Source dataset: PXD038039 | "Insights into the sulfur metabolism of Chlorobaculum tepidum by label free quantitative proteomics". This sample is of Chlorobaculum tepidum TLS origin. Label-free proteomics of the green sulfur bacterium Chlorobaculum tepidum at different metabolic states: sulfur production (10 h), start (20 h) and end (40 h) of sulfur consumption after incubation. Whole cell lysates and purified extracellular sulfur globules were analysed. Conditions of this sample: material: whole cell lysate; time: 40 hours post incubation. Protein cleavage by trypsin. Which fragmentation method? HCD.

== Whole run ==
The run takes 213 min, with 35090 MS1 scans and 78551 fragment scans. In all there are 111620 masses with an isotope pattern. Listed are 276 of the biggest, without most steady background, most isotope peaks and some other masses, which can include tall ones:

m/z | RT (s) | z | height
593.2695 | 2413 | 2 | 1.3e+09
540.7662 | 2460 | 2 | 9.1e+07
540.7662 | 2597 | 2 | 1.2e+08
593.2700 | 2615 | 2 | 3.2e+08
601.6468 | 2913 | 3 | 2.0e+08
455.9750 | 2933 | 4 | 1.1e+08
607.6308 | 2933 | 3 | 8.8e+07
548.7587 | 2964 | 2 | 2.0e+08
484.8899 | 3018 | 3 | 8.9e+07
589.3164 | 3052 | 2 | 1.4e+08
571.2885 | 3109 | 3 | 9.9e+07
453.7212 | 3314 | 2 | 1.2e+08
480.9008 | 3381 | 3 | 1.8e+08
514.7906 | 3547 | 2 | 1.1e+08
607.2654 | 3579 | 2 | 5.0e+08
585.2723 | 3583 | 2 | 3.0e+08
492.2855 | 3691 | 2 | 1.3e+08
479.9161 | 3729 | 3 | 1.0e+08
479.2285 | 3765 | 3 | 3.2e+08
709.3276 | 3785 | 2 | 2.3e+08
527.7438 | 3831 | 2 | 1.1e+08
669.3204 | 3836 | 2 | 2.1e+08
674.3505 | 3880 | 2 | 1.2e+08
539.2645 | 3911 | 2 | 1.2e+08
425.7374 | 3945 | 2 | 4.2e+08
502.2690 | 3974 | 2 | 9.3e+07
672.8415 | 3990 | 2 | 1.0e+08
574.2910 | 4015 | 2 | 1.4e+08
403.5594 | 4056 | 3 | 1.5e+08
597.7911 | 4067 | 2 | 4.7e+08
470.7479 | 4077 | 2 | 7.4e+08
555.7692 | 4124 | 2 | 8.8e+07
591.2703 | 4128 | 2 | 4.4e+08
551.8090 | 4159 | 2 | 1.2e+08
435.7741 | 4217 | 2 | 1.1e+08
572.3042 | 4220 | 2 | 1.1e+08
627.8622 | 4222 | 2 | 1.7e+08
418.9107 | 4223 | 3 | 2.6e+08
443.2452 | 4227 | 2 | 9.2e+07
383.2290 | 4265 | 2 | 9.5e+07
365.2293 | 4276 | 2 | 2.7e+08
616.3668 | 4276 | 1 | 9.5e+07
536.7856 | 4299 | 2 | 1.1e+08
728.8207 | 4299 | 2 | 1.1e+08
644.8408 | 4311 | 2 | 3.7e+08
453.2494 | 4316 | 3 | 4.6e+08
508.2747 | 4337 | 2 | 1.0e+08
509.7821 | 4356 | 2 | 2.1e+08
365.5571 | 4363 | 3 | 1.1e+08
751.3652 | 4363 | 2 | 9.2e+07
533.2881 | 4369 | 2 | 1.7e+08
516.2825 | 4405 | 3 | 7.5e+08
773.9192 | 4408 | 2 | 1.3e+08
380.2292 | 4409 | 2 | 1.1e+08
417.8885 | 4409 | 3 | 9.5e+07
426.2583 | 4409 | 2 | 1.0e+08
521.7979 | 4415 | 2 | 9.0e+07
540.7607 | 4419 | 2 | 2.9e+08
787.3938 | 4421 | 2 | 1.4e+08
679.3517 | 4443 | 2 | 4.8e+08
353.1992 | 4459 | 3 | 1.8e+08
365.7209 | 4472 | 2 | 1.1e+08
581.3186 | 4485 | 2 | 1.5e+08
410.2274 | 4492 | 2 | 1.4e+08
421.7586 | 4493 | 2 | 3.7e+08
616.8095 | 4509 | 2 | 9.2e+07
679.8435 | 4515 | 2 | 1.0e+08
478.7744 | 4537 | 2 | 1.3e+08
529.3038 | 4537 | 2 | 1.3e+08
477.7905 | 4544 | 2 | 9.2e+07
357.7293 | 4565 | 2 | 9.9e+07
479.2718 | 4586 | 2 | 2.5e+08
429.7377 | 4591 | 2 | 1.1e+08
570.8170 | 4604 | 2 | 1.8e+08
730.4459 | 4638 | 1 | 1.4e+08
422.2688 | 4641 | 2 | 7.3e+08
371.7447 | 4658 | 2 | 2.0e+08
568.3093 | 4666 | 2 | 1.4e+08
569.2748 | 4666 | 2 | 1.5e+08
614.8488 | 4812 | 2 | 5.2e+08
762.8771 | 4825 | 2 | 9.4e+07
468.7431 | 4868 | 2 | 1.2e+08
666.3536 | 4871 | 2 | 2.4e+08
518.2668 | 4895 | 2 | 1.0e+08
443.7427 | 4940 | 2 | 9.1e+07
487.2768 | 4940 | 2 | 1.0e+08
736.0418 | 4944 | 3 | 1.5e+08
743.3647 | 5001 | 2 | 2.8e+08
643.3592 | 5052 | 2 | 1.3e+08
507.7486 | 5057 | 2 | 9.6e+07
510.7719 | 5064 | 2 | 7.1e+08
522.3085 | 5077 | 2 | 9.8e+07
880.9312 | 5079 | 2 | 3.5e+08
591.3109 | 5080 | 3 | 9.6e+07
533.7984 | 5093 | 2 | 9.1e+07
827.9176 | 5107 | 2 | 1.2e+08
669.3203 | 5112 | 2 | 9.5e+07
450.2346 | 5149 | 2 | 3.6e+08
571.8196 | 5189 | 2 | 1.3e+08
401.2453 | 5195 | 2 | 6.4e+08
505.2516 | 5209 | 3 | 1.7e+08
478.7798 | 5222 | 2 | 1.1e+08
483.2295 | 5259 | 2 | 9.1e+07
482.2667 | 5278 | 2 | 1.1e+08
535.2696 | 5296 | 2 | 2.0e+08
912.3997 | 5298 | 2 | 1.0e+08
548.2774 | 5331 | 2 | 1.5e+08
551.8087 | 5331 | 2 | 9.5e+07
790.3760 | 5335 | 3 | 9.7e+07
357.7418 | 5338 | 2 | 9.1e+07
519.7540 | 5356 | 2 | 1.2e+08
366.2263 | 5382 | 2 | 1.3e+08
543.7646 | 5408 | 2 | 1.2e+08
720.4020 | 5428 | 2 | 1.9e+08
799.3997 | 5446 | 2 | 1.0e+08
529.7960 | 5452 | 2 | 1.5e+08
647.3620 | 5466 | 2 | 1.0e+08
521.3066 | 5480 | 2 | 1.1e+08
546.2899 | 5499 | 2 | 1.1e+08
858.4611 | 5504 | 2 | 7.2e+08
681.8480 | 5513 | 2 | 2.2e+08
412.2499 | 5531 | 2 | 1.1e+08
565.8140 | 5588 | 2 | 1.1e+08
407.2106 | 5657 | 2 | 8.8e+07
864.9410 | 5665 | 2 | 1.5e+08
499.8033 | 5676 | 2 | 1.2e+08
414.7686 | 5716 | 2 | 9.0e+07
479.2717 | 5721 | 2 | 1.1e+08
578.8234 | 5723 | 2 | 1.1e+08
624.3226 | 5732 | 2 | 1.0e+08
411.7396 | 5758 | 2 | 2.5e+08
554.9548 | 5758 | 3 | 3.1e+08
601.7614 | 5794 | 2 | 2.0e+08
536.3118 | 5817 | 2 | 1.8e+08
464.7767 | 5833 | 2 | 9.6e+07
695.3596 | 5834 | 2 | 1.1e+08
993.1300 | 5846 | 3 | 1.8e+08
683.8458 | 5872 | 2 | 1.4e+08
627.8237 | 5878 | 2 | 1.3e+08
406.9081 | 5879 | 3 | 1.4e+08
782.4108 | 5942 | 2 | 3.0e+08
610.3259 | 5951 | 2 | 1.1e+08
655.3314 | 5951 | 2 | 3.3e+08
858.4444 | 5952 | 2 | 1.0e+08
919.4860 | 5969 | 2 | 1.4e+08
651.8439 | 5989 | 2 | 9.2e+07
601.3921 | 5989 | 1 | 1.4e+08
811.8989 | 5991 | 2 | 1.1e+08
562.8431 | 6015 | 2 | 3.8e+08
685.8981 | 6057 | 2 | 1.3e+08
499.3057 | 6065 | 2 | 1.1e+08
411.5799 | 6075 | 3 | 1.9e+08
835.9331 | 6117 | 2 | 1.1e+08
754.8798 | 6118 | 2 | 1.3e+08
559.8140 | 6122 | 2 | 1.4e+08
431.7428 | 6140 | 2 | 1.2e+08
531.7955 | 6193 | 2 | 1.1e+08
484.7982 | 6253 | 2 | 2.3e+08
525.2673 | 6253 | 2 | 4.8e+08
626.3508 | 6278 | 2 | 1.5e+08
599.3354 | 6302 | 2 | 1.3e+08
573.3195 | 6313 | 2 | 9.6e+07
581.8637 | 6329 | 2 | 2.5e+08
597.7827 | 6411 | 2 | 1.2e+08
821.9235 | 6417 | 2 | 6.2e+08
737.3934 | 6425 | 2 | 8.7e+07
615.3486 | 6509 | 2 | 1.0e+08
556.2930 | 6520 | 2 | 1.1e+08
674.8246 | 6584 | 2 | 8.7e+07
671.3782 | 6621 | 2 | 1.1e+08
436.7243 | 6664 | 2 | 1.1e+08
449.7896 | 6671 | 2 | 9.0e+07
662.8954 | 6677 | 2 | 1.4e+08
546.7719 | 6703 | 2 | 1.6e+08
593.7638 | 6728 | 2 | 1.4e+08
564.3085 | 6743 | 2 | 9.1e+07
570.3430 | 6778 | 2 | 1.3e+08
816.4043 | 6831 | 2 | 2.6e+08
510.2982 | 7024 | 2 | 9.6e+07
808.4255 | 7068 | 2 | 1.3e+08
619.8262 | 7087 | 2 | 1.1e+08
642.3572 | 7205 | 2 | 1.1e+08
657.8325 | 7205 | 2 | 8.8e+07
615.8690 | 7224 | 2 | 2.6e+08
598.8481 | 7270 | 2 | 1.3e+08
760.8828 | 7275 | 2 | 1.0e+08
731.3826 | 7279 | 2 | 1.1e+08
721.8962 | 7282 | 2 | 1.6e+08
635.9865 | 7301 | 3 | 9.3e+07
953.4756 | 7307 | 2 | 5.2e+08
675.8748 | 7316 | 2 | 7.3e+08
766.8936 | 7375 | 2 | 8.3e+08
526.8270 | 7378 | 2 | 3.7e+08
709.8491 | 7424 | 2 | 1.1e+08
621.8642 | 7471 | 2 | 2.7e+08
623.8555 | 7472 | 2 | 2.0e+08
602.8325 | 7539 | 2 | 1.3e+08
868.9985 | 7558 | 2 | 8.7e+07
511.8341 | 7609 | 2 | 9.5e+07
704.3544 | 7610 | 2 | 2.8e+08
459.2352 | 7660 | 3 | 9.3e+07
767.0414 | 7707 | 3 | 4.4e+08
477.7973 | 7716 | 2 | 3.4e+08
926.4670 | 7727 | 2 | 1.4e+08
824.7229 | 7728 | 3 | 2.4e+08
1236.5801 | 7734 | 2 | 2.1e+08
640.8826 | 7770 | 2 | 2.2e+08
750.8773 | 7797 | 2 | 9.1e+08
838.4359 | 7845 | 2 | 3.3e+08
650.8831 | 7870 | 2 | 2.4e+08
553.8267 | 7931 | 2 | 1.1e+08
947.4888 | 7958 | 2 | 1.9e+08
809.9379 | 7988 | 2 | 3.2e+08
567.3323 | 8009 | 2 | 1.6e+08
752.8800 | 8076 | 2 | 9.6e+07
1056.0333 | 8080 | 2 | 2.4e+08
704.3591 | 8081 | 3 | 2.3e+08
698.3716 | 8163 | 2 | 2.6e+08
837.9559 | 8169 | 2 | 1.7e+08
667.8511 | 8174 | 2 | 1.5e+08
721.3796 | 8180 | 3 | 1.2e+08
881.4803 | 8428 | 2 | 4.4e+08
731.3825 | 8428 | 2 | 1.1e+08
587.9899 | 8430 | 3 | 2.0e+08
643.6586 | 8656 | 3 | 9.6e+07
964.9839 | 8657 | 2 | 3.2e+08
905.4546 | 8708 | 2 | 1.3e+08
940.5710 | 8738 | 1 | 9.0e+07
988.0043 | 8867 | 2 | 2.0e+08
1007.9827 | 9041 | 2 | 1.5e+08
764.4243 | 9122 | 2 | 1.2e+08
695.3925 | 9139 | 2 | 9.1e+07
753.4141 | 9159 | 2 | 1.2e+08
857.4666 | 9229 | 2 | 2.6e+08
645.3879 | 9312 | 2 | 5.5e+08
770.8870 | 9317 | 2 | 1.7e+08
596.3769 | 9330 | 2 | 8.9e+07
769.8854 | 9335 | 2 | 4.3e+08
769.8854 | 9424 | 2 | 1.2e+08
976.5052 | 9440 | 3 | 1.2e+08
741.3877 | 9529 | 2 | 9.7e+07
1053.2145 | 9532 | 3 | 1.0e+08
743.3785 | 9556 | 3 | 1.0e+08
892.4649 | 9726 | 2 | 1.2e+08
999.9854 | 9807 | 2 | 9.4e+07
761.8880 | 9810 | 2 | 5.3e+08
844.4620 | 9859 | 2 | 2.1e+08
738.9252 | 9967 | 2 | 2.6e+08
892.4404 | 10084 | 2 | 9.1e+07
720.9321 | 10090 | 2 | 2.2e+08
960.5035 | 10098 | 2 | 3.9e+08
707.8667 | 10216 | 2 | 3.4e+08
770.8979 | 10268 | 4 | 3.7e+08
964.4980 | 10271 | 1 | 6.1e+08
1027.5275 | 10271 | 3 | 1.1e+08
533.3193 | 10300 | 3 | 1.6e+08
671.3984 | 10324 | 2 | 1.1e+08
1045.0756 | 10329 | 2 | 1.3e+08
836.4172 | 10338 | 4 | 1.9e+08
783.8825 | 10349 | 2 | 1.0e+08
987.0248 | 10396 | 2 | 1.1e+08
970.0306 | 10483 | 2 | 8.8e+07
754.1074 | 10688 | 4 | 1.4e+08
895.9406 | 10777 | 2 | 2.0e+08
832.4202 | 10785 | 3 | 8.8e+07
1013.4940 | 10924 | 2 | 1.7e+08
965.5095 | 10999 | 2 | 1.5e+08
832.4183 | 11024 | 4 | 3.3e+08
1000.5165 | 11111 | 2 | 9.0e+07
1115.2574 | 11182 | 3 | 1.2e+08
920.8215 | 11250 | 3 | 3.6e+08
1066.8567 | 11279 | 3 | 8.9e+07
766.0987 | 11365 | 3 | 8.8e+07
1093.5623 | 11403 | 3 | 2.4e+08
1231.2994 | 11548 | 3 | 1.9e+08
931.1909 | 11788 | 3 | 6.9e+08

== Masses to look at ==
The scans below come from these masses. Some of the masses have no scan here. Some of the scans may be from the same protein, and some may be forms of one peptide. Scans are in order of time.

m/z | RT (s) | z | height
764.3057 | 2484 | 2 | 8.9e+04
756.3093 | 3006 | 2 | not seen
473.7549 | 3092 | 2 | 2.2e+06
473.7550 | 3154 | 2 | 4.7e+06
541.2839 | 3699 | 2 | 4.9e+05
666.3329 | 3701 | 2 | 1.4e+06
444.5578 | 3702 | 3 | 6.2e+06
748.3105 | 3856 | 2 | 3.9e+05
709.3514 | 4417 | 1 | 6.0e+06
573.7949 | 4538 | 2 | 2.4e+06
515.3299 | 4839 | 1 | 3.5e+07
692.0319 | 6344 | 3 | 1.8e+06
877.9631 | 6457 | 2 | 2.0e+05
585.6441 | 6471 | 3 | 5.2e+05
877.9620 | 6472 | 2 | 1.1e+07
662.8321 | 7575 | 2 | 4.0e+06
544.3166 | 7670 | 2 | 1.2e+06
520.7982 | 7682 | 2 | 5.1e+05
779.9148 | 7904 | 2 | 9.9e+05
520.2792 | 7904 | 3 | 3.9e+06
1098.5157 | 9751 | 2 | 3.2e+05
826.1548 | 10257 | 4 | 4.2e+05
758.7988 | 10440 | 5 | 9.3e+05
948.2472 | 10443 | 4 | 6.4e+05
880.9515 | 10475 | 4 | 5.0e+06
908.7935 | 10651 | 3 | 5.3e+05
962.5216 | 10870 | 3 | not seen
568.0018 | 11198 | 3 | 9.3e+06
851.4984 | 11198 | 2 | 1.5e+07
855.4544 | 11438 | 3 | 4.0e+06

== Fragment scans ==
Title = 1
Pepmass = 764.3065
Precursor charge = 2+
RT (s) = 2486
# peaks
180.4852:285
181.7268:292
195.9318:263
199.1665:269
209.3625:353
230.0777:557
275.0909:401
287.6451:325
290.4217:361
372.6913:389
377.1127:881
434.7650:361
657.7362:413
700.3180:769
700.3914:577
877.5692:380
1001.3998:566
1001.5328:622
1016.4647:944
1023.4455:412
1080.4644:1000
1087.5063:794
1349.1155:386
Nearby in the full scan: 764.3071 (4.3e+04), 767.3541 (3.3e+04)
Hits:
- DNM[Oxidation]AGSEEEM[Oxidation]VQR - 0.90
Protein: Protein translocase subunit SecA (secA, Q8KD18)
Peak assignments: y(9) (1080.4644), y(9)-CH4SO (1016.4647), b(3) (377.1127), y(10)-CH4SO (1087.5063), b(2) (230.0777), y(8) (1023.4455)

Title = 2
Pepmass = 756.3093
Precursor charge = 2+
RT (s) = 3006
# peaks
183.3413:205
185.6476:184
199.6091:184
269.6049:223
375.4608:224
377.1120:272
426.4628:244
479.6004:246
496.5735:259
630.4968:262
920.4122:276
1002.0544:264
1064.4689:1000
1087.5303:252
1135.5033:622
Hits:
- DNM[Oxidation]AGSEEEMVQR - 0.90
Protein: Protein translocase subunit SecA (secA, Q8KD18)
Peak assignments: y(9) (1064.4689), y(10) (1135.5033), y(7) (920.4122), b(3) (377.1120)

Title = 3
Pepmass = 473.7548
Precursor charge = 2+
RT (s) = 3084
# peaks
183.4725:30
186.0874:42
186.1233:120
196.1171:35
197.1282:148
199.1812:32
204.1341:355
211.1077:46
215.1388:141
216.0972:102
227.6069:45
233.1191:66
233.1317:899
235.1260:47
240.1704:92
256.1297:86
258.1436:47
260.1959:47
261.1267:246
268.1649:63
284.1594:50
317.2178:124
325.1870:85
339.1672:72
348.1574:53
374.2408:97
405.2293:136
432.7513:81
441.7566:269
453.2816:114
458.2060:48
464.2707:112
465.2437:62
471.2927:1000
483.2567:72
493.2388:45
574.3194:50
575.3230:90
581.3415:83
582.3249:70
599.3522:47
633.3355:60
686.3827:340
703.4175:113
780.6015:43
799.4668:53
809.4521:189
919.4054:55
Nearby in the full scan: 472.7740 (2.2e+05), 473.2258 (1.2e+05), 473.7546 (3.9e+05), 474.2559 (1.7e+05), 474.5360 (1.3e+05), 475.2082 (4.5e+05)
Hits:
- M[Oxidation]LSQPGIGK - 0.99
Protein: Protein translocase subunit SecA (secA, Q8KD18)
Peak assignments: y(5) (471.2927), a(2) (233.1317), y(2) (204.1341), y(7) (686.3827), prec-CH4SO^2 (441.7566), b(2) (261.1267), b(2)-CH4SO (197.1282), y(3) (317.2178), y(2)-H2O (186.1233), SQ internal (216.0972), y(4) (374.2408), PGIG internal (325.1870), y(6)-NH3 (582.3249), PGI internal (268.1649), prec-NH3^2 (465.2437), b(3) (348.1574), y(8) (799.4668), b(3)-CH4SO (284.1594), b(4)-H2O (458.2060), y(6) (599.3522)

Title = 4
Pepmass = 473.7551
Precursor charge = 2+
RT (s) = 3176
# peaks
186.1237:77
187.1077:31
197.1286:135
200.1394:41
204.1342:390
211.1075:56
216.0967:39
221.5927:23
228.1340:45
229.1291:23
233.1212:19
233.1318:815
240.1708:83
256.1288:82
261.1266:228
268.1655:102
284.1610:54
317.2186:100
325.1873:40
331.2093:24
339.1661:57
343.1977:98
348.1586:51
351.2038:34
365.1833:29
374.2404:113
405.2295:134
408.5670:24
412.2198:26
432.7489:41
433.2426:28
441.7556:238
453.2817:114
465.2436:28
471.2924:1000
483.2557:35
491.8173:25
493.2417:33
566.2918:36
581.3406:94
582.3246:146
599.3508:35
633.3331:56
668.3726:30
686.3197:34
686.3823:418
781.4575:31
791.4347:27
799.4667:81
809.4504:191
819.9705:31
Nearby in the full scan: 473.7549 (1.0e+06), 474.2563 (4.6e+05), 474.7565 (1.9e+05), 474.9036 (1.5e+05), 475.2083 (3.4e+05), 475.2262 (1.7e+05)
The same precursor as scan 3, but 2 min later. Recurring here: scan 3's b(3), y(2), y(3), y(4), y(5), y(6), y(7) and y(8).
Hits:
- M[Oxidation]LSQPGIGK - 0.99
Protein: Protein translocase subunit SecA (secA, Q8KD18)
Peak assignments: y(5) (471.2924), a(2) (233.1318), y(7) (686.3823), y(2) (204.1342), prec-CH4SO^2 (441.7556), b(2) (261.1266), y(6)-NH3 (582.3246), b(2)-CH4SO (197.1286), y(4) (374.2404), PGI internal (268.1655), y(3) (317.2186), y(8) (799.4667), y(2)-H2O (186.1237), b(3)-CH4SO (284.1610), b(3) (348.1586), GIG internal (228.1340), PGIG internal (325.1873), SQ internal (216.0967), b(6)-CH4SO (566.2918), y(6) (599.3508), y(8)-H2O (781.4575), y(2)-NH3 (187.1077), y(7)-H2O (668.3726), prec-NH3^2 (465.2436), b(4)-CH4SO (412.2198)

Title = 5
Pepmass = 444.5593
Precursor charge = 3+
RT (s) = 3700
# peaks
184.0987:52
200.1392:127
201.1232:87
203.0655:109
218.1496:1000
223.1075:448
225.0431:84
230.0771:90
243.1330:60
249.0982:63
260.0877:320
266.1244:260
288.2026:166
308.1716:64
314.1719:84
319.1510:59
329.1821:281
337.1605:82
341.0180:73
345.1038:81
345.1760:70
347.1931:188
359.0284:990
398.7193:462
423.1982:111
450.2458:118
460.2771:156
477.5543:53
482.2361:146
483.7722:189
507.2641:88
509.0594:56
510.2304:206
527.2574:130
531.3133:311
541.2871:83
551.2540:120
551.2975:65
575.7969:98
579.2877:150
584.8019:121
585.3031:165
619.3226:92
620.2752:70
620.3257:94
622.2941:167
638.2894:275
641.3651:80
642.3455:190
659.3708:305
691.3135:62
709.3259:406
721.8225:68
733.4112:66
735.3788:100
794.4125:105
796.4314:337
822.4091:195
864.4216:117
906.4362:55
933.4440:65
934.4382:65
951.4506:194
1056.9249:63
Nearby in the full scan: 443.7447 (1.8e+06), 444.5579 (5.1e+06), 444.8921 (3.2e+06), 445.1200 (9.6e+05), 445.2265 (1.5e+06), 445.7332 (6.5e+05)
Hits:
- YSDGLHQAIEAK - 0.99
Protein: Protein translocase subunit SecA (secA, Q8KD18)
Peak assignments: y(2) (218.1496), y(7)^2 (398.7193), a(2) (223.1075), y(7) (796.4314), SDG internal (260.0877), y(5) (531.3133), y(6) (659.3708), y(3)-H2O (329.1821), y(6)-NH3 (642.3455), y(9)^2 (483.7722), y(3) (347.1931), y(11)^2 13C (585.3031), y(4) (460.2771), y(2)-H2O (200.1392), y(11)^2 (584.8019), LHQA internal (450.2458), DGLH internal (423.1982), y(11)-H2O^2 (575.7969), y(2)-NH3 (201.1232), AIE internal (314.1719), y(10)^2 (541.2871), HQA internal (337.1605), y(6)-H2O (641.3651), GLH internal (308.1716)

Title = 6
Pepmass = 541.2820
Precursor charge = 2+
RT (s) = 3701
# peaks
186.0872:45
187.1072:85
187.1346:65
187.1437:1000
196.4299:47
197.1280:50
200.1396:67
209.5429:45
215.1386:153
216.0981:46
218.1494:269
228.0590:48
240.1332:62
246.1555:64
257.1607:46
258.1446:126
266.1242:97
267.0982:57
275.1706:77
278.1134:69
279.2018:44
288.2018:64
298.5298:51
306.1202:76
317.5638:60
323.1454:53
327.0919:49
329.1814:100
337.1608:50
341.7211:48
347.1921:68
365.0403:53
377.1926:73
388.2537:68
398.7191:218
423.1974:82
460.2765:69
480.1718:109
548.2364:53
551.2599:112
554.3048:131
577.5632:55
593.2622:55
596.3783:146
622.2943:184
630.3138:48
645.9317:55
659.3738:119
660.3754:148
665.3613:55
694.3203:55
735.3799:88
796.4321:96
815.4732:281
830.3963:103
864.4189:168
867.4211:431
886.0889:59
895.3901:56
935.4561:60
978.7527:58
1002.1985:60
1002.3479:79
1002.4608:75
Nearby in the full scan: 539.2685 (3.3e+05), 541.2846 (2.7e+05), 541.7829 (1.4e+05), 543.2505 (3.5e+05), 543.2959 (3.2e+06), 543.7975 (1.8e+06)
Compared with scan 5, the neutral mass is about 250.11 Da lighter. The peaks in common include scan 5's y(2), y(3), y(4), y(6), y(7) and y(7)^2.
Hits:
- DGLHQAIEAK - 0.90
Protein: Protein translocase subunit SecA (secA, Q8KD18)
Peak assignments: y(2) (218.1494), y(7)^2 (398.7191), b(6) (622.2943), b(8) (864.4189), a(3) (258.1446), y(6) (659.3738), b(5) (551.2599), y(3)-H2O (329.1814), y(7) (796.4321), b(7) (735.3799), b(4) (423.1974), y(4) (460.2765), y(3) (347.1921), y(2)-H2O (200.1396), b(9) (935.4561), HQA internal (337.1608)

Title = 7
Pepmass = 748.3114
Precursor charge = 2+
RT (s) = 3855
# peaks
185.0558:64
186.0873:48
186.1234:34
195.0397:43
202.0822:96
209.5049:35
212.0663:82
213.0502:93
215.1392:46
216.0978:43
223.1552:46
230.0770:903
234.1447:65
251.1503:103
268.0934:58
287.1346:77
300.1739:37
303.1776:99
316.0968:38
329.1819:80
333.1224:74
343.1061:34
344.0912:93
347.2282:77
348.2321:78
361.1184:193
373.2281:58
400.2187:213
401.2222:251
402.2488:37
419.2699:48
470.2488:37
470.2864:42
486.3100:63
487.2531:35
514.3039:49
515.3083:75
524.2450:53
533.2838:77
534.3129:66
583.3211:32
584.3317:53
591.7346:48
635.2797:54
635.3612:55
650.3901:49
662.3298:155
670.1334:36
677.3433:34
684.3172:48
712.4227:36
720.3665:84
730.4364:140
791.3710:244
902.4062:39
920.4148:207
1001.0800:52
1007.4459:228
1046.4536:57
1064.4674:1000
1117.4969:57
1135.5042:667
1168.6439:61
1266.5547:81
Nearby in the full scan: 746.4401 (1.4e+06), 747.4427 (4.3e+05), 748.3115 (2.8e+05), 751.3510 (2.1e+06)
Against scan 2, the neutral mass is about 16.00 Da lighter. The peaks in common include that scan's y(7), y(9) and y(10). Moved by the same mass: scan 2's b(3) to 361.1184.
Hits:
- DNMAGSEEEMVQR - 0.99
Protein: Protein translocase subunit SecA (secA, Q8KD18)
Peak assignments: y(9) (1064.4674), b(2) (230.0770), y(10) (1135.5042), y(6) (791.3710), y(8) (1007.4459), y(7) (920.4148), b(3) (361.1184), y(5) (662.3298), y(2) (303.1776), a(2) (202.0822), b(3)-NH3 (344.0912), b(2)-NH3 (213.0502), b(2)-H2O (212.0663), y(11) (1266.5547), y(4) (533.2838), a(3) (333.1224), y(10)-H2O (1117.4969), y(9)-H2O (1046.4536), AGS internal (216.0978), y(7)-H2O (902.4062), y(3) (402.2488), b(3)-H2O (343.1061)

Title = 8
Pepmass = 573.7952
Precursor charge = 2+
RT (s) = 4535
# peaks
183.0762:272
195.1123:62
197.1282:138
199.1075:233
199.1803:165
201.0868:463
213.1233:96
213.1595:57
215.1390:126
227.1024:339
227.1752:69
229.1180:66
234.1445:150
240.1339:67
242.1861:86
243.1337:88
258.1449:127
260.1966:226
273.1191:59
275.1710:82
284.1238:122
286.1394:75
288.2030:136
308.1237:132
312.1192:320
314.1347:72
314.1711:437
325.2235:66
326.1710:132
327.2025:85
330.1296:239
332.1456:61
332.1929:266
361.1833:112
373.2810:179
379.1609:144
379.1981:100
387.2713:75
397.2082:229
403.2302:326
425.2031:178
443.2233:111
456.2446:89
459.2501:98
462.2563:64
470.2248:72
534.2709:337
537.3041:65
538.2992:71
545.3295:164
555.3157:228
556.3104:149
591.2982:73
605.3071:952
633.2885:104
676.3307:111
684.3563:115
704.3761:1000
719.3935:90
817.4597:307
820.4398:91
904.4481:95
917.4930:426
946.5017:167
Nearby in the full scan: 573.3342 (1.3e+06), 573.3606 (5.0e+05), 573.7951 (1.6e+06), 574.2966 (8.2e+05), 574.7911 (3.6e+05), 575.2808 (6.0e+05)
Hits:
- EAEIVAMAGQK - 0.99
Protein: Protein translocase subunit SecA (secA, Q8KD18)
Peak assignments: y(7) (704.3761), y(6) (605.3071), b(2) (201.0868), AEI internal (314.1711), y(5) (534.2709), y(4) (403.2302), b(3)-H2O (312.1192), y(8) (817.4597), b(2)-H2O (183.0762), y(3) (332.1929), b(3) (330.1296), b(4)-H2O (425.2031), y(9) (946.5017), y(2)-NH3 (258.1449), EI-CO internal (215.1390), EI internal (243.1337), y(2) (275.1710), IV internal (213.1595)

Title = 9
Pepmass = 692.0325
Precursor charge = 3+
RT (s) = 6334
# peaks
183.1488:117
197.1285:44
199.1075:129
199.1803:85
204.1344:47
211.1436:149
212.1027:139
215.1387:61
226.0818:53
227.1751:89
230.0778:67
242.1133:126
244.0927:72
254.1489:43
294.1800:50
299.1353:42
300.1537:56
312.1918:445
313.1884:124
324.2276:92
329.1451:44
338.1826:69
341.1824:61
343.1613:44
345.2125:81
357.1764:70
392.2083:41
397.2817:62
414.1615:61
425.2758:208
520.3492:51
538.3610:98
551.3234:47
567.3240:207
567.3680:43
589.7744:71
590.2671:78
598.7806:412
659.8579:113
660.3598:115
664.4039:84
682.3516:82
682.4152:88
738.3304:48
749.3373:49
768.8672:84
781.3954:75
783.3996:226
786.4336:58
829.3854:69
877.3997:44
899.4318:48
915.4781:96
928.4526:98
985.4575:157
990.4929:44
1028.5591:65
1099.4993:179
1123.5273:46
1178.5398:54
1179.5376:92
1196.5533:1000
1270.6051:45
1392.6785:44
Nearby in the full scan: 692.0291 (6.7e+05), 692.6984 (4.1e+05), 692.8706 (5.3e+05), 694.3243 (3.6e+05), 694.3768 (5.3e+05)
Hits:
- TPLIISGPVPNSDTDTKYR - 0.99
Protein: Protein translocase subunit SecA (secA, Q8KD18)
Peak assignments: y(10) (1196.5533), b(3) (312.1918), y(10)^2 (598.7806), y(6) (783.3996), b(4) (425.2758), y(4) (567.3240), y(9) (1099.4993), y(8) (985.4575), PL internal (211.1436), PN internal (212.1027), b(2) (199.1075), SGP internal (242.1133), PL-CO internal (183.1488), b(5) (538.3610), PLI internal (324.2276), y(10)-NH3 (1179.5376), LI internal (227.1751), b(7) (682.4152), LI-CO internal (199.1803), b(7)-H2O (664.4039), y(14)^2 (768.8672), y(5) (682.3516), y(10)-NH3^2 (590.2671), y(10)-H2O^2 (589.7744), y(2) (338.1826), a(4) (397.2817), SGPV internal (341.1824), PNSD internal (414.1615), y(10)-H2O (1178.5398), b(5)-H2O (520.3492), b(3)-H2O (294.1800), y(12) (1392.6785), PV internal (197.1285), GPV internal (254.1489), PNS internal (299.1353)

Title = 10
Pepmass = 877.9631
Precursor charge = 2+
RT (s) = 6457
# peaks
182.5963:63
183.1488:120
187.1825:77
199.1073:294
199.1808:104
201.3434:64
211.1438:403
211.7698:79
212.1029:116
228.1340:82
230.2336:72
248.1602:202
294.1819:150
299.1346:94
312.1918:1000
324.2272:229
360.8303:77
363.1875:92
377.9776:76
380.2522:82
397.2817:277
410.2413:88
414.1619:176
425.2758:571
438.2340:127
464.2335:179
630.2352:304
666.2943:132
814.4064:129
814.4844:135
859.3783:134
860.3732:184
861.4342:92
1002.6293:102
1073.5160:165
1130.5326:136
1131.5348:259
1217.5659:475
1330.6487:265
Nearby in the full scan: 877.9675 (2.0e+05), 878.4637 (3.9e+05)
Relative to scan 9, the neutral mass is about 319.16 Da lighter. Shared peaks include that scan's b(2), b(3) and b(4). Shifted by that mass: that scan's y(4) to 248.1602 (y(2) here), y(5) to 363.1875 (y(3) here), y(6) to 464.2335 (y(4) here), y(8) to 666.2943 (y(6) here), y(12) to 1073.5160 (y(10) here).
Hits:
- TPLIISGPVPNSDTDTK - 0.99
Protein: Protein translocase subunit SecA (secA, Q8KD18)
Peak assignments: b(3) (312.1918), b(4) (425.2758), y(12) (1217.5659), PL internal (211.1438), PNSDTD internal (630.2352), b(2) (199.1073), a(4) (397.2817), y(13) (1330.6487), PLI internal (324.2272), y(2) (248.1602), y(4) (464.2335), PNSD internal (414.1619), y(10) (1073.5160), b(3)-H2O (294.1819), y(11) (1130.5326), y(8)-H2O (859.3783), y(6) (666.2943), PL-CO internal (183.1488), PN internal (212.1029), PNS internal (299.1346), y(3) (363.1875)

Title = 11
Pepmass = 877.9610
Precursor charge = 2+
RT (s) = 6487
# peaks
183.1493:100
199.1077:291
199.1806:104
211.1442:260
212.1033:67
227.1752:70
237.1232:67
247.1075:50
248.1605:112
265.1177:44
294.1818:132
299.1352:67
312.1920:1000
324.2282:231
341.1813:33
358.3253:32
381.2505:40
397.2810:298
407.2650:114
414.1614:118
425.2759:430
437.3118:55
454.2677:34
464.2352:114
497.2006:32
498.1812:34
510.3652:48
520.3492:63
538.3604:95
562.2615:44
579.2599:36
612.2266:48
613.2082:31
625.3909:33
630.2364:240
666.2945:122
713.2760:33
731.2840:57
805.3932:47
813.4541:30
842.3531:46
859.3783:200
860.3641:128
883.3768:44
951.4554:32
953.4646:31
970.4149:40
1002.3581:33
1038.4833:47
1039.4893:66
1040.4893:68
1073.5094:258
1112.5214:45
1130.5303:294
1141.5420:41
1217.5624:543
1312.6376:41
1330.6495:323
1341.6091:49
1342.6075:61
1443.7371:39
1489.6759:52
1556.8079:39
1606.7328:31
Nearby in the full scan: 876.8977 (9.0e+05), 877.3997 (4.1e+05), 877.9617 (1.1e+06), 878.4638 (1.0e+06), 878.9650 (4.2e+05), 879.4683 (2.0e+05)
The same precursor as scan 10. Shared peaks include that scan's b(4), y(2), y(4), y(6), y(10), y(11), y(12) and y(13).
Hits:
- TPLIISGPVPNSDTDTK - 0.99
Protein: Protein translocase subunit SecA (secA, Q8KD18)
Peak assignments: b(3) (312.1920), y(12) (1217.5624), b(4) (425.2759), y(13) (1330.6495), a(4) (397.2810), y(11) (1130.5303), b(2) (199.1077), PL internal (211.1442), y(10) (1073.5094), PNSDTD internal (630.2364), PLI internal (324.2282), y(8)-H2O (859.3783), b(3)-H2O (294.1818), y(8)-NH3 (860.3641), y(6) (666.2945), PNSD internal (414.1614), y(4) (464.2352), b(4)-H2O (407.2650), y(2) (248.1605), LI-CO internal (199.1806), PL-CO internal (183.1493), b(5) (538.3604), LI internal (227.1752), PNS internal (299.1352), PN internal (212.1033), b(5)-H2O (520.3492), PLII internal (437.3118), a(5) (510.3652), y(11)-H2O (1112.5214), y(13)-H2O (1312.6376), y(14) (1443.7371), y(15) (1556.8079), y(5) (579.2599), SGPV internal (341.1813), b(6) (625.3909)

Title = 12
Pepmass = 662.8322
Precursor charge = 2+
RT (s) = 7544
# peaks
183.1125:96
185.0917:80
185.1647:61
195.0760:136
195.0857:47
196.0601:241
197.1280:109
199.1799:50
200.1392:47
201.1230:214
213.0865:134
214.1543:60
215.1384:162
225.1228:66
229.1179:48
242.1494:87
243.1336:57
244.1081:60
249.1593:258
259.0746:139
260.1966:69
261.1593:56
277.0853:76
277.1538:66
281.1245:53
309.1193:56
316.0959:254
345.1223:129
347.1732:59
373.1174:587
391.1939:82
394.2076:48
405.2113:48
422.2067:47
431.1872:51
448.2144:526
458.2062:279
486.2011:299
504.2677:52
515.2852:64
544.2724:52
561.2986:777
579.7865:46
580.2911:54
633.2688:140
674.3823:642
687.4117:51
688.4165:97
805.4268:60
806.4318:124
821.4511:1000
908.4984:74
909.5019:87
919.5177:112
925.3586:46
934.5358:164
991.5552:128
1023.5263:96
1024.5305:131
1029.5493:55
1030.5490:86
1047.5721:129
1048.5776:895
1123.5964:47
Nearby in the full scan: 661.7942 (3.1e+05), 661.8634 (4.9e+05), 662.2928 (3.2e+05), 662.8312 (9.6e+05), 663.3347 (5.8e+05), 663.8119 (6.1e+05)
Hits:
- EM[Oxidation]GGLFILGSER - 0.99
Protein: Protein translocase subunit SecA (secA, Q8KD18)
Peak assignments: y(7) (821.4511), y(10) (1048.5776), y(5) (561.2986), y(6) (674.3823), b(4)-H2O (373.1174), y(4) (448.2144), b(5)-H2O (486.2011), b(3)-H2O (316.0959), y(8) (934.5358), b(6)-H2O (633.2688), b(2)-H2O (259.0746), b(2)-CH4SO (213.0865), y(9) (991.5552), y(3) (391.1939), b(2) (277.0853), LF internal (261.1593), y(5)-NH3 (544.2724), y(4)-NH3 (431.1872)

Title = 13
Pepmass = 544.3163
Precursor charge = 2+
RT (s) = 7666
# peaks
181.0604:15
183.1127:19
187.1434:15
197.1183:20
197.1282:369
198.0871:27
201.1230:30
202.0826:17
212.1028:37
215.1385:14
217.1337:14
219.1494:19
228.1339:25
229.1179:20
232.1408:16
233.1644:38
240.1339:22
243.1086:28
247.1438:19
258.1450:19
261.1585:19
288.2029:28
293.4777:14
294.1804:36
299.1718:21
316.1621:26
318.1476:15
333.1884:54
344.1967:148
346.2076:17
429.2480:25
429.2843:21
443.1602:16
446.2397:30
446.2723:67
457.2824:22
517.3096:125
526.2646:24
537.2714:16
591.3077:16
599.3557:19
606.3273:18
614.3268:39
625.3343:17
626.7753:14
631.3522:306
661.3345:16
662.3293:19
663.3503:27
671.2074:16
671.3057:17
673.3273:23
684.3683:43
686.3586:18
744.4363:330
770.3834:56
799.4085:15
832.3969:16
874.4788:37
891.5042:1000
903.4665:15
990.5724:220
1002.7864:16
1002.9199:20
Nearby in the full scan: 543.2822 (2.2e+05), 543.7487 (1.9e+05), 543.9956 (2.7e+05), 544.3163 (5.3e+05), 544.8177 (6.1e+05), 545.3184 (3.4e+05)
Hits:
- PVFLNALTGR - 0.99
Protein: Protein translocase subunit SecA (secA, Q8KD18)
Peak assignments: y(8) (891.5042), b(2) (197.1282), y(7) (744.4363), y(6) (631.3522), y(9) (990.5724), b(3) (344.1967), y(5) (517.3096), y(4) (446.2723), y(3) (333.1884), y(6)-NH3 (614.3268), FL-CO internal (233.1644), y(8)-NH3 (874.4788), FLNA internal (446.2397), y(3)-NH3 (316.1621), y(4)-NH3 (429.2480), LN internal (228.1339), b(4) (457.2824), LNA internal (299.1718), a(4) (429.2843), VF internal (247.1438), VF-CO internal (219.1494), FL internal (261.1585), b(6)-NH3 (625.3343), y(2) (232.1408), LT-CO internal (187.1434), LT internal (215.1385)

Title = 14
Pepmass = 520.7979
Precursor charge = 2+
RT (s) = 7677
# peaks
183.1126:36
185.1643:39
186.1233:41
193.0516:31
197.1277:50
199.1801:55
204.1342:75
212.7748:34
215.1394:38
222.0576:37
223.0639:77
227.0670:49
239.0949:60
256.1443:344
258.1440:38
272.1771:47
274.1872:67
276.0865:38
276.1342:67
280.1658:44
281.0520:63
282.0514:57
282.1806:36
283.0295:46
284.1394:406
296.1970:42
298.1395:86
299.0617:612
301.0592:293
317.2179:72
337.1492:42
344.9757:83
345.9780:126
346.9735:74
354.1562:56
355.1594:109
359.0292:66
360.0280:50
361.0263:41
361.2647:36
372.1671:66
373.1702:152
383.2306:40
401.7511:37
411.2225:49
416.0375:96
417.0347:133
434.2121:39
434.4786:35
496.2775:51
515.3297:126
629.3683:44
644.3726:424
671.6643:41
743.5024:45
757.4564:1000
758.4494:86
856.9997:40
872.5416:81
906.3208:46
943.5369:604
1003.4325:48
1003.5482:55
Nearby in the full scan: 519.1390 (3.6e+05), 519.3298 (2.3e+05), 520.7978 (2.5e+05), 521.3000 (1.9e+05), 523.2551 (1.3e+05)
Hits:
- PWIEQLVR - 0.98
Protein: Protein translocase subunit SecA (secA, Q8KD18)
Peak assignments: y(6) (757.4564), y(7) (943.5369), y(5) (644.3726), b(2) (284.1394), a(2) (256.1443), y(4) (515.3297), y(2) (274.1872)

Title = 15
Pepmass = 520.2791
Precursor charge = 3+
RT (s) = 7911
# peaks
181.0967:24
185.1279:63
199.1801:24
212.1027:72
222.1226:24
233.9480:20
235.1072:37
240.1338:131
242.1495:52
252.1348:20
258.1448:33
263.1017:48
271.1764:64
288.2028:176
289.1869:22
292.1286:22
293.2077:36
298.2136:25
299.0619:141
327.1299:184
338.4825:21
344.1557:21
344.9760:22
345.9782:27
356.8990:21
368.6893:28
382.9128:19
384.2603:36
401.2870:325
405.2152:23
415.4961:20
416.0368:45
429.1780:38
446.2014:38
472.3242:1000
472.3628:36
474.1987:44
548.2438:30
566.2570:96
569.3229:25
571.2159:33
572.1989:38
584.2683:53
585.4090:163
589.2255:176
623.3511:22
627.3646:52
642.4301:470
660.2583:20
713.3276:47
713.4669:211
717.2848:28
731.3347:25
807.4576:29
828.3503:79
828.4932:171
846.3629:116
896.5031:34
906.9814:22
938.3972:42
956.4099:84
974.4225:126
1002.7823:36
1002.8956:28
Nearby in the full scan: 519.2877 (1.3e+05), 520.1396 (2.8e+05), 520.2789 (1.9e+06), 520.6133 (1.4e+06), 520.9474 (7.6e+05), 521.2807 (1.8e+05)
Hits:
- EKPNDFDAGLALLR - 0.99
Protein: Protein translocase subunit SecA (secA, Q8KD18)
Peak assignments: y(4) (472.3242), y(6) (642.4301), y(3) (401.2870), y(7) (713.4669), PND internal (327.1299), PNDFD internal (589.2255), y(2) (288.2028), y(8) (828.4932), y(5) (585.4090), b(2)-H2O (240.1338), b(9) (974.4225), b(7) (846.3629), b(5)-H2O (566.2570), b(9)-H2O (956.4099), b(7)-H2O (828.3503), PN internal (212.1027), y(2)-NH3 (271.1764), LA internal (185.1279), b(5) (584.2683), AGL internal (242.1495), DF internal (263.1017), b(6)-H2O (713.3276), PNDF internal (474.1987), DF-CO internal (235.1072), y(5)^2 (293.2077), y(3)-NH3 (384.2603), b(2) (258.1448), b(6) (731.3347), LAL internal (298.2136), PNDFDA internal (660.2583)

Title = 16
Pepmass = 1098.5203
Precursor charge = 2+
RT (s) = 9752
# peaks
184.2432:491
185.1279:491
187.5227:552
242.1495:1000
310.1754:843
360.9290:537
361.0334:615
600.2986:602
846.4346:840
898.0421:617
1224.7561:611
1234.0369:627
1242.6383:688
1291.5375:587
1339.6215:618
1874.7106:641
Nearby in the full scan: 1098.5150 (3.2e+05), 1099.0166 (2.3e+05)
Hits:
- LAGMTGTAETEASEFFEIYK via the M+1 peak - 0.60
Protein: Protein translocase subunit SecA (secA, Q8KD18), if the peptide is right
Peak assignments: b(3) (242.1495), y(2) (310.1754), y(6) (846.4346), b(2) (185.1279)

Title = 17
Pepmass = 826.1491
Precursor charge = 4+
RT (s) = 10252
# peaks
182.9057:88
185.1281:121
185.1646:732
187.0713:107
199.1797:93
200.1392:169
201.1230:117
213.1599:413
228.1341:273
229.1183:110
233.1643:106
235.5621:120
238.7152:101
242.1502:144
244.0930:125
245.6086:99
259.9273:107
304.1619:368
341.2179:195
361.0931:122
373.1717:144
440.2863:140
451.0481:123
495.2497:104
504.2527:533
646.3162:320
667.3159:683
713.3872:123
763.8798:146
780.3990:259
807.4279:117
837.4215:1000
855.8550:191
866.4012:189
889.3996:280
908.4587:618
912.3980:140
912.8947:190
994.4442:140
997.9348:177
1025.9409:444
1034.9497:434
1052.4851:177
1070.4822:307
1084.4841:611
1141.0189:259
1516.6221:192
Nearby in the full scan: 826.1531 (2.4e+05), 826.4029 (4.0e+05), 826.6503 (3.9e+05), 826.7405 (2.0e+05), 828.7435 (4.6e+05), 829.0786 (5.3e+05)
Hits:
- DMEWM[Oxidation]RPVYEYHGLSTGVILAGLYSNQR - 0.45
- DM[Oxidation]EWMRPVYEYHGLSTGVILAGLYSNQR - 0.45
Protein: Protein translocase subunit SecA (secA, Q8KD18)
Peak assignments (best match): y(7) (837.4215), VI-CO internal (185.1646), y(5) (667.3159), y(8) (908.4587), b(18)^2 (1084.4841), y(4) (504.2527), b(17)-H2O^2 (1025.9409), b(17)^2 (1034.9497), VI internal (213.1599), y(6) (780.3990), b(19)^2 (1141.0189), b(11) (1516.6221), b(13)^2 (855.8550), b(14)^2 13C (912.8947), LAG internal (242.1502), b(14)^2 (912.3980), LA internal (185.1281), LS internal (201.1230)

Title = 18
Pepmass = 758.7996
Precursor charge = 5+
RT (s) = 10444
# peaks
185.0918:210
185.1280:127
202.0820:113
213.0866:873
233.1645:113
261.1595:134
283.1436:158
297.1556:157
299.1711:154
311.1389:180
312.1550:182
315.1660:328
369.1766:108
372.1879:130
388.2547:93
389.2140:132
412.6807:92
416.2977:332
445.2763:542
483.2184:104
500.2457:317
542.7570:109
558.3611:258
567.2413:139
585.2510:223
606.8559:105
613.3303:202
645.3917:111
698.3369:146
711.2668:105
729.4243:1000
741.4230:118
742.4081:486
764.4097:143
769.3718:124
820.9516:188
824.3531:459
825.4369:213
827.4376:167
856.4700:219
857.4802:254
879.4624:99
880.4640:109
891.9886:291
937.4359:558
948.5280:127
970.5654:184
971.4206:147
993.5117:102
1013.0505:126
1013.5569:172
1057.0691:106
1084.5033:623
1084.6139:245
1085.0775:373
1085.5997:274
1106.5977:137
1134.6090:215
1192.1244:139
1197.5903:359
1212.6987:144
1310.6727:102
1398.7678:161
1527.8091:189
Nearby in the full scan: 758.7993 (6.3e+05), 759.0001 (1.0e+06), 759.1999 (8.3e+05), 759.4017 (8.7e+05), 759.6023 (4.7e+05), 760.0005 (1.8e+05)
Hits:
- LSHQDQDLFLLPDVGSEIAAIEADKNLQPTDKIR - 0.99
Protein: Protein translocase subunit SecA (secA, Q8KD18)
Peak assignments: y(6) (729.4243), PD internal (213.0866), b(9) (1084.5033), b(8) (937.4359), b(7) (824.3531), y(20)^2 (1085.0775), b(10) (1197.5903), y(3) (416.2977), ADK internal (315.1660), y(16)^2 (891.9886), y(7) (857.4802), y(9) (1084.6139), PDVGSE internal (585.2510), y(15)^2 (856.4700), y(21)^2 (1134.6090), PD-CO internal (185.0918), y(13) (1527.8091), y(14)^2 (820.9516), y(8) (970.5654), PDV internal (312.1550), y(18)^2 13C (1013.5569), y(23)^3 (827.4376), y(12) (1398.7678), y(10) (1212.6987), y(13)^2 (764.4097), y(22)^2 (1192.1244), LF internal (261.1595), IA internal (185.1280), y(17)^2 (948.5280), y(18)^2 (1013.0505), LF-CO internal (233.1645), b(9)^2 (542.7570), PDVG internal (369.1766), y(10)^2 (606.8559), b(11) (1310.6727), b(7)^2 (412.6807)

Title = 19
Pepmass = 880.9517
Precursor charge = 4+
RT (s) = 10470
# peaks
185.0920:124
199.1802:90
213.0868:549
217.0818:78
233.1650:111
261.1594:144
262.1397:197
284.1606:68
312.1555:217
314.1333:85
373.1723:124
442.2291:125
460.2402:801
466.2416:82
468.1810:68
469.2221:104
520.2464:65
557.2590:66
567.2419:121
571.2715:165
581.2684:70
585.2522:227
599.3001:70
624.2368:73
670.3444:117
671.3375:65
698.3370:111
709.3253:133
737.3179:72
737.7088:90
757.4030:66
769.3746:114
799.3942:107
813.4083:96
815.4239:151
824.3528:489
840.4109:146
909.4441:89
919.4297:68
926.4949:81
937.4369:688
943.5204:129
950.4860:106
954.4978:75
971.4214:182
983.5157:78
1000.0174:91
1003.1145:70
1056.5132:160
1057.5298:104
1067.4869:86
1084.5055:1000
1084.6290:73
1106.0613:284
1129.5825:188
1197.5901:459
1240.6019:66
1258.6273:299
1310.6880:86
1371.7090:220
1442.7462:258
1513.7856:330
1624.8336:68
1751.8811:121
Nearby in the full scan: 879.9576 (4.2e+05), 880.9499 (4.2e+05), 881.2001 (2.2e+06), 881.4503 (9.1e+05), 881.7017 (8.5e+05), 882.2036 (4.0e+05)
Relative to scan 18, this peptide measures about 269.18 Da lighter. The peaks in common include that scan's b(7), b(8), b(9) and b(10). Shifted by that mass: that scan's y(6) to 460.2402 (y(4) here), y(9) to 815.4239 (y(7) here), y(10) to 943.5204 (y(8) here), y(12) to 1129.5825 (y(10) here), y(13) to 1258.6273 (y(11) here).
Hits:
- LSHQDQDLFLLPDVGSEIAAIEADKNLQPTDK - 0.99
Protein: Protein translocase subunit SecA (secA, Q8KD18)
Peak assignments: b(9) (1084.5055), y(4) (460.2402), b(8) (937.4369), PD internal (213.0868), b(7) (824.3528), b(10) (1197.5901), y(14) (1513.7856), y(11) (1258.6273), y(21)^2 (1106.0613), y(13) (1442.7462), PDVGSE internal (585.2522), y(12) (1371.7090), PDV internal (312.1555), y(2) (262.1397), y(10) (1129.5825), y(5)-NH3 (571.2715), a(9) (1056.5132), y(7) (815.4239), LF internal (261.1594), b(6) (709.3253), y(8) (943.5204), y(4)-H2O (442.2291), PD-CO internal (185.0920), VGSE internal (373.1723), LF-CO internal (233.1650), y(18)^2 (950.4860), y(20)^2 (1057.5298), b(8)^2 (469.2221), y(19)^2 (1000.0174), y(21)^3 (737.7088), a(8) (909.4441), b(9)-NH3 (1067.4869), PTD internal (314.1333), b(4) (466.2416), y(8)-NH3 (926.4949), SE internal (217.0818), b(5) (581.2684), b(10)^2 (599.3001), SHQD internal (468.1810), b(8)-H2O (919.4297), y(14)^2 (757.4030)

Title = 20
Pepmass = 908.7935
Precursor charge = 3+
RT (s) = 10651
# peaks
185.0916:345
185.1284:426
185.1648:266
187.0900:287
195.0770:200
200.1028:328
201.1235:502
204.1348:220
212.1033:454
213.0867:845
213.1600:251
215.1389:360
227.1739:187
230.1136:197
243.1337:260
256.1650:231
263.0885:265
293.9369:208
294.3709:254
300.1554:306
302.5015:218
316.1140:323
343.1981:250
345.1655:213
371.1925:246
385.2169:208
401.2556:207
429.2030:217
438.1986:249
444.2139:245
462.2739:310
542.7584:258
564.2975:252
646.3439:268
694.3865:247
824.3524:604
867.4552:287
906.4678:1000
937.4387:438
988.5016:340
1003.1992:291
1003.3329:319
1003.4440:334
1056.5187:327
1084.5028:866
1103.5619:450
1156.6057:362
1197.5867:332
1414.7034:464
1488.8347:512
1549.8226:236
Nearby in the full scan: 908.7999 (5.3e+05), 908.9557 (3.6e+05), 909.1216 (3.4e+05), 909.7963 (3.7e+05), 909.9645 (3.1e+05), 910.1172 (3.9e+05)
Compared with scan 19, the neutral mass is about 796.42 Da lighter. Shared peaks include that scan's b(7), b(8), b(9) and b(10).
Hits:
- LSHQDQDLFLLPDVGSEIAAIEADK - 0.90
Protein: Protein translocase subunit SecA (secA, Q8KD18)
Peak assignments: b(9) (1084.5028), b(7) (824.3524), b(2) (201.1235), y(14) (1414.7034), y(11) (1103.5619), b(8) (937.4387), b(10) (1197.5867), a(9) (1056.5187), EAD internal (316.1140), y(6) (646.3439), b(9)^2 (542.7584), y(4)-H2O (444.2139), IAA internal (256.1650)

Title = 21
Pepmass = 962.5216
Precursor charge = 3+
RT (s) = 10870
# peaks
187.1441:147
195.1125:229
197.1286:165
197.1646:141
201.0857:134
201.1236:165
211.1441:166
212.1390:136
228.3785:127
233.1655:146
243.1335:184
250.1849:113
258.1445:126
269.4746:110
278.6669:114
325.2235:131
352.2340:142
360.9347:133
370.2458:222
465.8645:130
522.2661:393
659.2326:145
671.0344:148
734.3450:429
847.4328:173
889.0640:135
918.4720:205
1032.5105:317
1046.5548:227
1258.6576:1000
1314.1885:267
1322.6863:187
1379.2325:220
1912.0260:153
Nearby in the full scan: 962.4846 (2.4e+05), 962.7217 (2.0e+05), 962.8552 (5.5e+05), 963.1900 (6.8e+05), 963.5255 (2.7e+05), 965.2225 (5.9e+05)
Hits:
- KIQPIVDRINEIYGTLNALPDEAFR - 0.90
Protein: Protein translocase subunit SecA (secA, Q8KD18)
Peak assignments: y(22)^2 (1258.6576), y(6) (734.3450), y(4) (522.2661), y(9) (1032.5105), y(23)-NH3^2 (1314.1885), y(18)^2 (1046.5548), b(3) (370.2458), y(24)^2 (1379.2325), y(8) (918.4720), y(23)^2 (1322.6863), EI internal (243.1335), y(7) (847.4328), PI internal (211.1441), b(3)-H2O (352.2340), EA internal (201.0857)

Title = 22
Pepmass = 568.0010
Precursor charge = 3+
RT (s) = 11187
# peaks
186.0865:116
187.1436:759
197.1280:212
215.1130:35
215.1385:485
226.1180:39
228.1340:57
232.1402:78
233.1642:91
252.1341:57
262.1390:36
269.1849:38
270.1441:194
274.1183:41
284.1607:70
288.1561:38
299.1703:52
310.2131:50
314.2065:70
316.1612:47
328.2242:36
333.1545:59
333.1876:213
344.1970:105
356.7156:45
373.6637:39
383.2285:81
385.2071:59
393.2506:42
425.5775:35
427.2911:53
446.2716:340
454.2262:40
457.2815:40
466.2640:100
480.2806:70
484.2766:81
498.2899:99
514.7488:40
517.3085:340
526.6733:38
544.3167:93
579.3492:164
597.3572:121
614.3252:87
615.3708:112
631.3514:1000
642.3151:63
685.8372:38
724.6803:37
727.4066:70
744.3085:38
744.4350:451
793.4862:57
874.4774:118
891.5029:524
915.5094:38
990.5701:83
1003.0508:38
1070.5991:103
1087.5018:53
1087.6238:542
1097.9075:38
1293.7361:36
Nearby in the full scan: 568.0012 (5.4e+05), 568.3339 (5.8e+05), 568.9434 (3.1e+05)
Compared with scan 13, the neutral mass is about 614.36 Da heavier. The peaks in common include scan 13's y(2), y(3), y(4), y(5), y(6), y(7), y(8) and y(9).
Hits:
- TLVSTLPVFLNALTGR - 0.99
Protein: Protein translocase subunit SecA (secA, Q8KD18)
Peak assignments: y(6) (631.3514), a(2) (187.1436), y(10) (1087.6238), y(8) (891.5029), b(2) (215.1385), y(7) (744.4350), y(4) (446.2716), y(5) (517.3085), y(3) (333.1876), b(2)-H2O (197.1280), VST-H2O internal (270.1441), b(6)-H2O (597.3572), y(8)-NH3 (874.4774), NA internal (186.0865), b(6) (615.3708), PVF internal (344.1970), y(10)-NH3 (1070.5991), y(10)^2 (544.3167), y(6)-NH3 (614.3252), y(9) (990.5701), b(4)-H2O (383.2285), b(5)-H2O (484.2766), y(2) (232.1402), y(7)-NH3 (727.4066), b(3) (314.2065), LN internal (228.1340), b(8)-H2O (793.4862), LNA internal (299.1703), LPV internal (310.2131), y(3)-NH3 (316.1612), LPVF internal (457.2815), VST internal (288.1561), y(2)-NH3 (215.1130)

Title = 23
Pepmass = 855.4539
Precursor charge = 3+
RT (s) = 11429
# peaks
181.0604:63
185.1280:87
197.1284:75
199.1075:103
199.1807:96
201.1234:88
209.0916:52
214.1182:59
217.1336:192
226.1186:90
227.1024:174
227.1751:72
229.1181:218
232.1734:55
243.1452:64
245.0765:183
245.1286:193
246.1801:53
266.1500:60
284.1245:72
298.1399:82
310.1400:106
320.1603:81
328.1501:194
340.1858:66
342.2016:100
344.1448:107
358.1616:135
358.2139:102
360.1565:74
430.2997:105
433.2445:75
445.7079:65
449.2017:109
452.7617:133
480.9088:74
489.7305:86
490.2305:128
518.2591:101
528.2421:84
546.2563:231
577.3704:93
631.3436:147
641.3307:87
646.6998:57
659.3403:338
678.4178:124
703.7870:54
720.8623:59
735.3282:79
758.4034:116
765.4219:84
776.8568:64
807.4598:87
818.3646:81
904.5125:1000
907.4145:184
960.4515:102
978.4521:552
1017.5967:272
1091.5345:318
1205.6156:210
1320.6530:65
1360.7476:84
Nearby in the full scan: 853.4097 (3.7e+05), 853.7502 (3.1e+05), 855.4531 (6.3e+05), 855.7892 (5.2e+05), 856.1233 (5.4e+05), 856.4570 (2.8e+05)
Hits:
- NKYEEATAAILDEVLPETFALVK - 0.99
Protein: Protein translocase subunit SecA (secA, Q8KD18)
Peak assignments: y(8) (904.5125), b(9) (978.4521), PETFAL internal (659.3403), b(10) (1091.5345), y(9) (1017.5967), PETFA internal (546.2563), LD internal (229.1181), PET internal (328.1501), b(8) (907.4145), DE internal (245.0765), PE internal (227.1024), LDE internal (358.1616), y(8)^2 (452.7617), y(6) (678.4178), ETFA internal (449.2017), DEV internal (344.1448), PET-H2O internal (310.1400), y(4) (430.2997), PE-CO internal (199.1075), ILD internal (342.2016), IL-CO internal (199.1807), y(5) (577.3704), b(2)-NH3 (226.1186), LD-CO internal (201.1234), y(7) (807.4598), AI internal (185.1280), b(9)^2 (489.7305), b(7)-H2O (818.3646), TFA internal (320.1603), b(6) (735.3282), TFAL internal (433.2445), IL internal (227.1751), LPE internal (340.1858), b(2) (243.1452), y(2) (246.1801), PE-H2O internal (209.0916)

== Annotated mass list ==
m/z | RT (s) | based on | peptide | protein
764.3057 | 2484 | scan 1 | DNM[Oxidation]AGSEEEM[Oxidation]VQR | secA
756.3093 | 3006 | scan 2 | DNM[Oxidation]AGSEEEMVQR | secA
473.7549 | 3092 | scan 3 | M[Oxidation]LSQPGIGK | secA
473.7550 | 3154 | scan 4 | M[Oxidation]LSQPGIGK | secA
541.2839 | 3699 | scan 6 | DGLHQAIEAK | secA
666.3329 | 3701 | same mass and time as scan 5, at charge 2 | YSDGLHQAIEAK | secA
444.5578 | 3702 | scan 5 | YSDGLHQAIEAK | secA
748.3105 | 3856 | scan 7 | DNMAGSEEEMVQR | secA
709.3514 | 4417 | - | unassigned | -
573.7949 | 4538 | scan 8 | EAEIVAMAGQK | secA
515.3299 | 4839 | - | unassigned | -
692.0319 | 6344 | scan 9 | TPLIISGPVPNSDTDTKYR | secA
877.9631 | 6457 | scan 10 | TPLIISGPVPNSDTDTK | secA
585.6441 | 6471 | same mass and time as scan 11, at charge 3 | TPLIISGPVPNSDTDTK | secA
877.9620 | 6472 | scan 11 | TPLIISGPVPNSDTDTK | secA
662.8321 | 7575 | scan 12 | EM[Oxidation]GGLFILGSER | secA
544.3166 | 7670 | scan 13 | PVFLNALTGR | secA
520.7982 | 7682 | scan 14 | PWIEQLVR | secA
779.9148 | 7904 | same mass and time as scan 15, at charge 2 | EKPNDFDAGLALLR | secA
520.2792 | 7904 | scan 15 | EKPNDFDAGLALLR | secA
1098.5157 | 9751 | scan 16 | LAGMTGTAETEASEFFEIYK via the M+1 peak (uncertain) | secA, if the peptide is right
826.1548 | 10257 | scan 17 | DMEWM[Oxidation]RPVYEYHGLSTGVILAGLYSNQR (site uncertain) | secA
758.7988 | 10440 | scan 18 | LSHQDQDLFLLPDVGSEIAAIEADKNLQPTDKIR | secA
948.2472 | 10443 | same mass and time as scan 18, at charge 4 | LSHQDQDLFLLPDVGSEIAAIEADKNLQPTDKIR | secA
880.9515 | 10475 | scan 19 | LSHQDQDLFLLPDVGSEIAAIEADKNLQPTDK | secA
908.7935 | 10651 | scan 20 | LSHQDQDLFLLPDVGSEIAAIEADK | secA
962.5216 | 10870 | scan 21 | KIQPIVDRINEIYGTLNALPDEAFR | secA
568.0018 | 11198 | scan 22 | TLVSTLPVFLNALTGR | secA
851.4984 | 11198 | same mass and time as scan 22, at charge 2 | TLVSTLPVFLNALTGR | secA
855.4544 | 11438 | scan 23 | NKYEEATAAILDEVLPETFALVK | secA

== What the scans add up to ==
- Scans 1, 2, 3, 4, 5, 6, 7, 8, 9, 10, 11, 12, 13, 14, 15, 17, 18, 19, 20, 21, 22 and 23: 18 peptides of Protein translocase subunit SecA (secA, Q8KD18). These scans cover residues 19-43, 93-115, 165-180, 195-222, 245-257, 277-295, 299-306, 325-338, 352-360, 408-441, 499-510, 637-647 and 671-682 of its 1031 residues. Scan 16 may belong here too.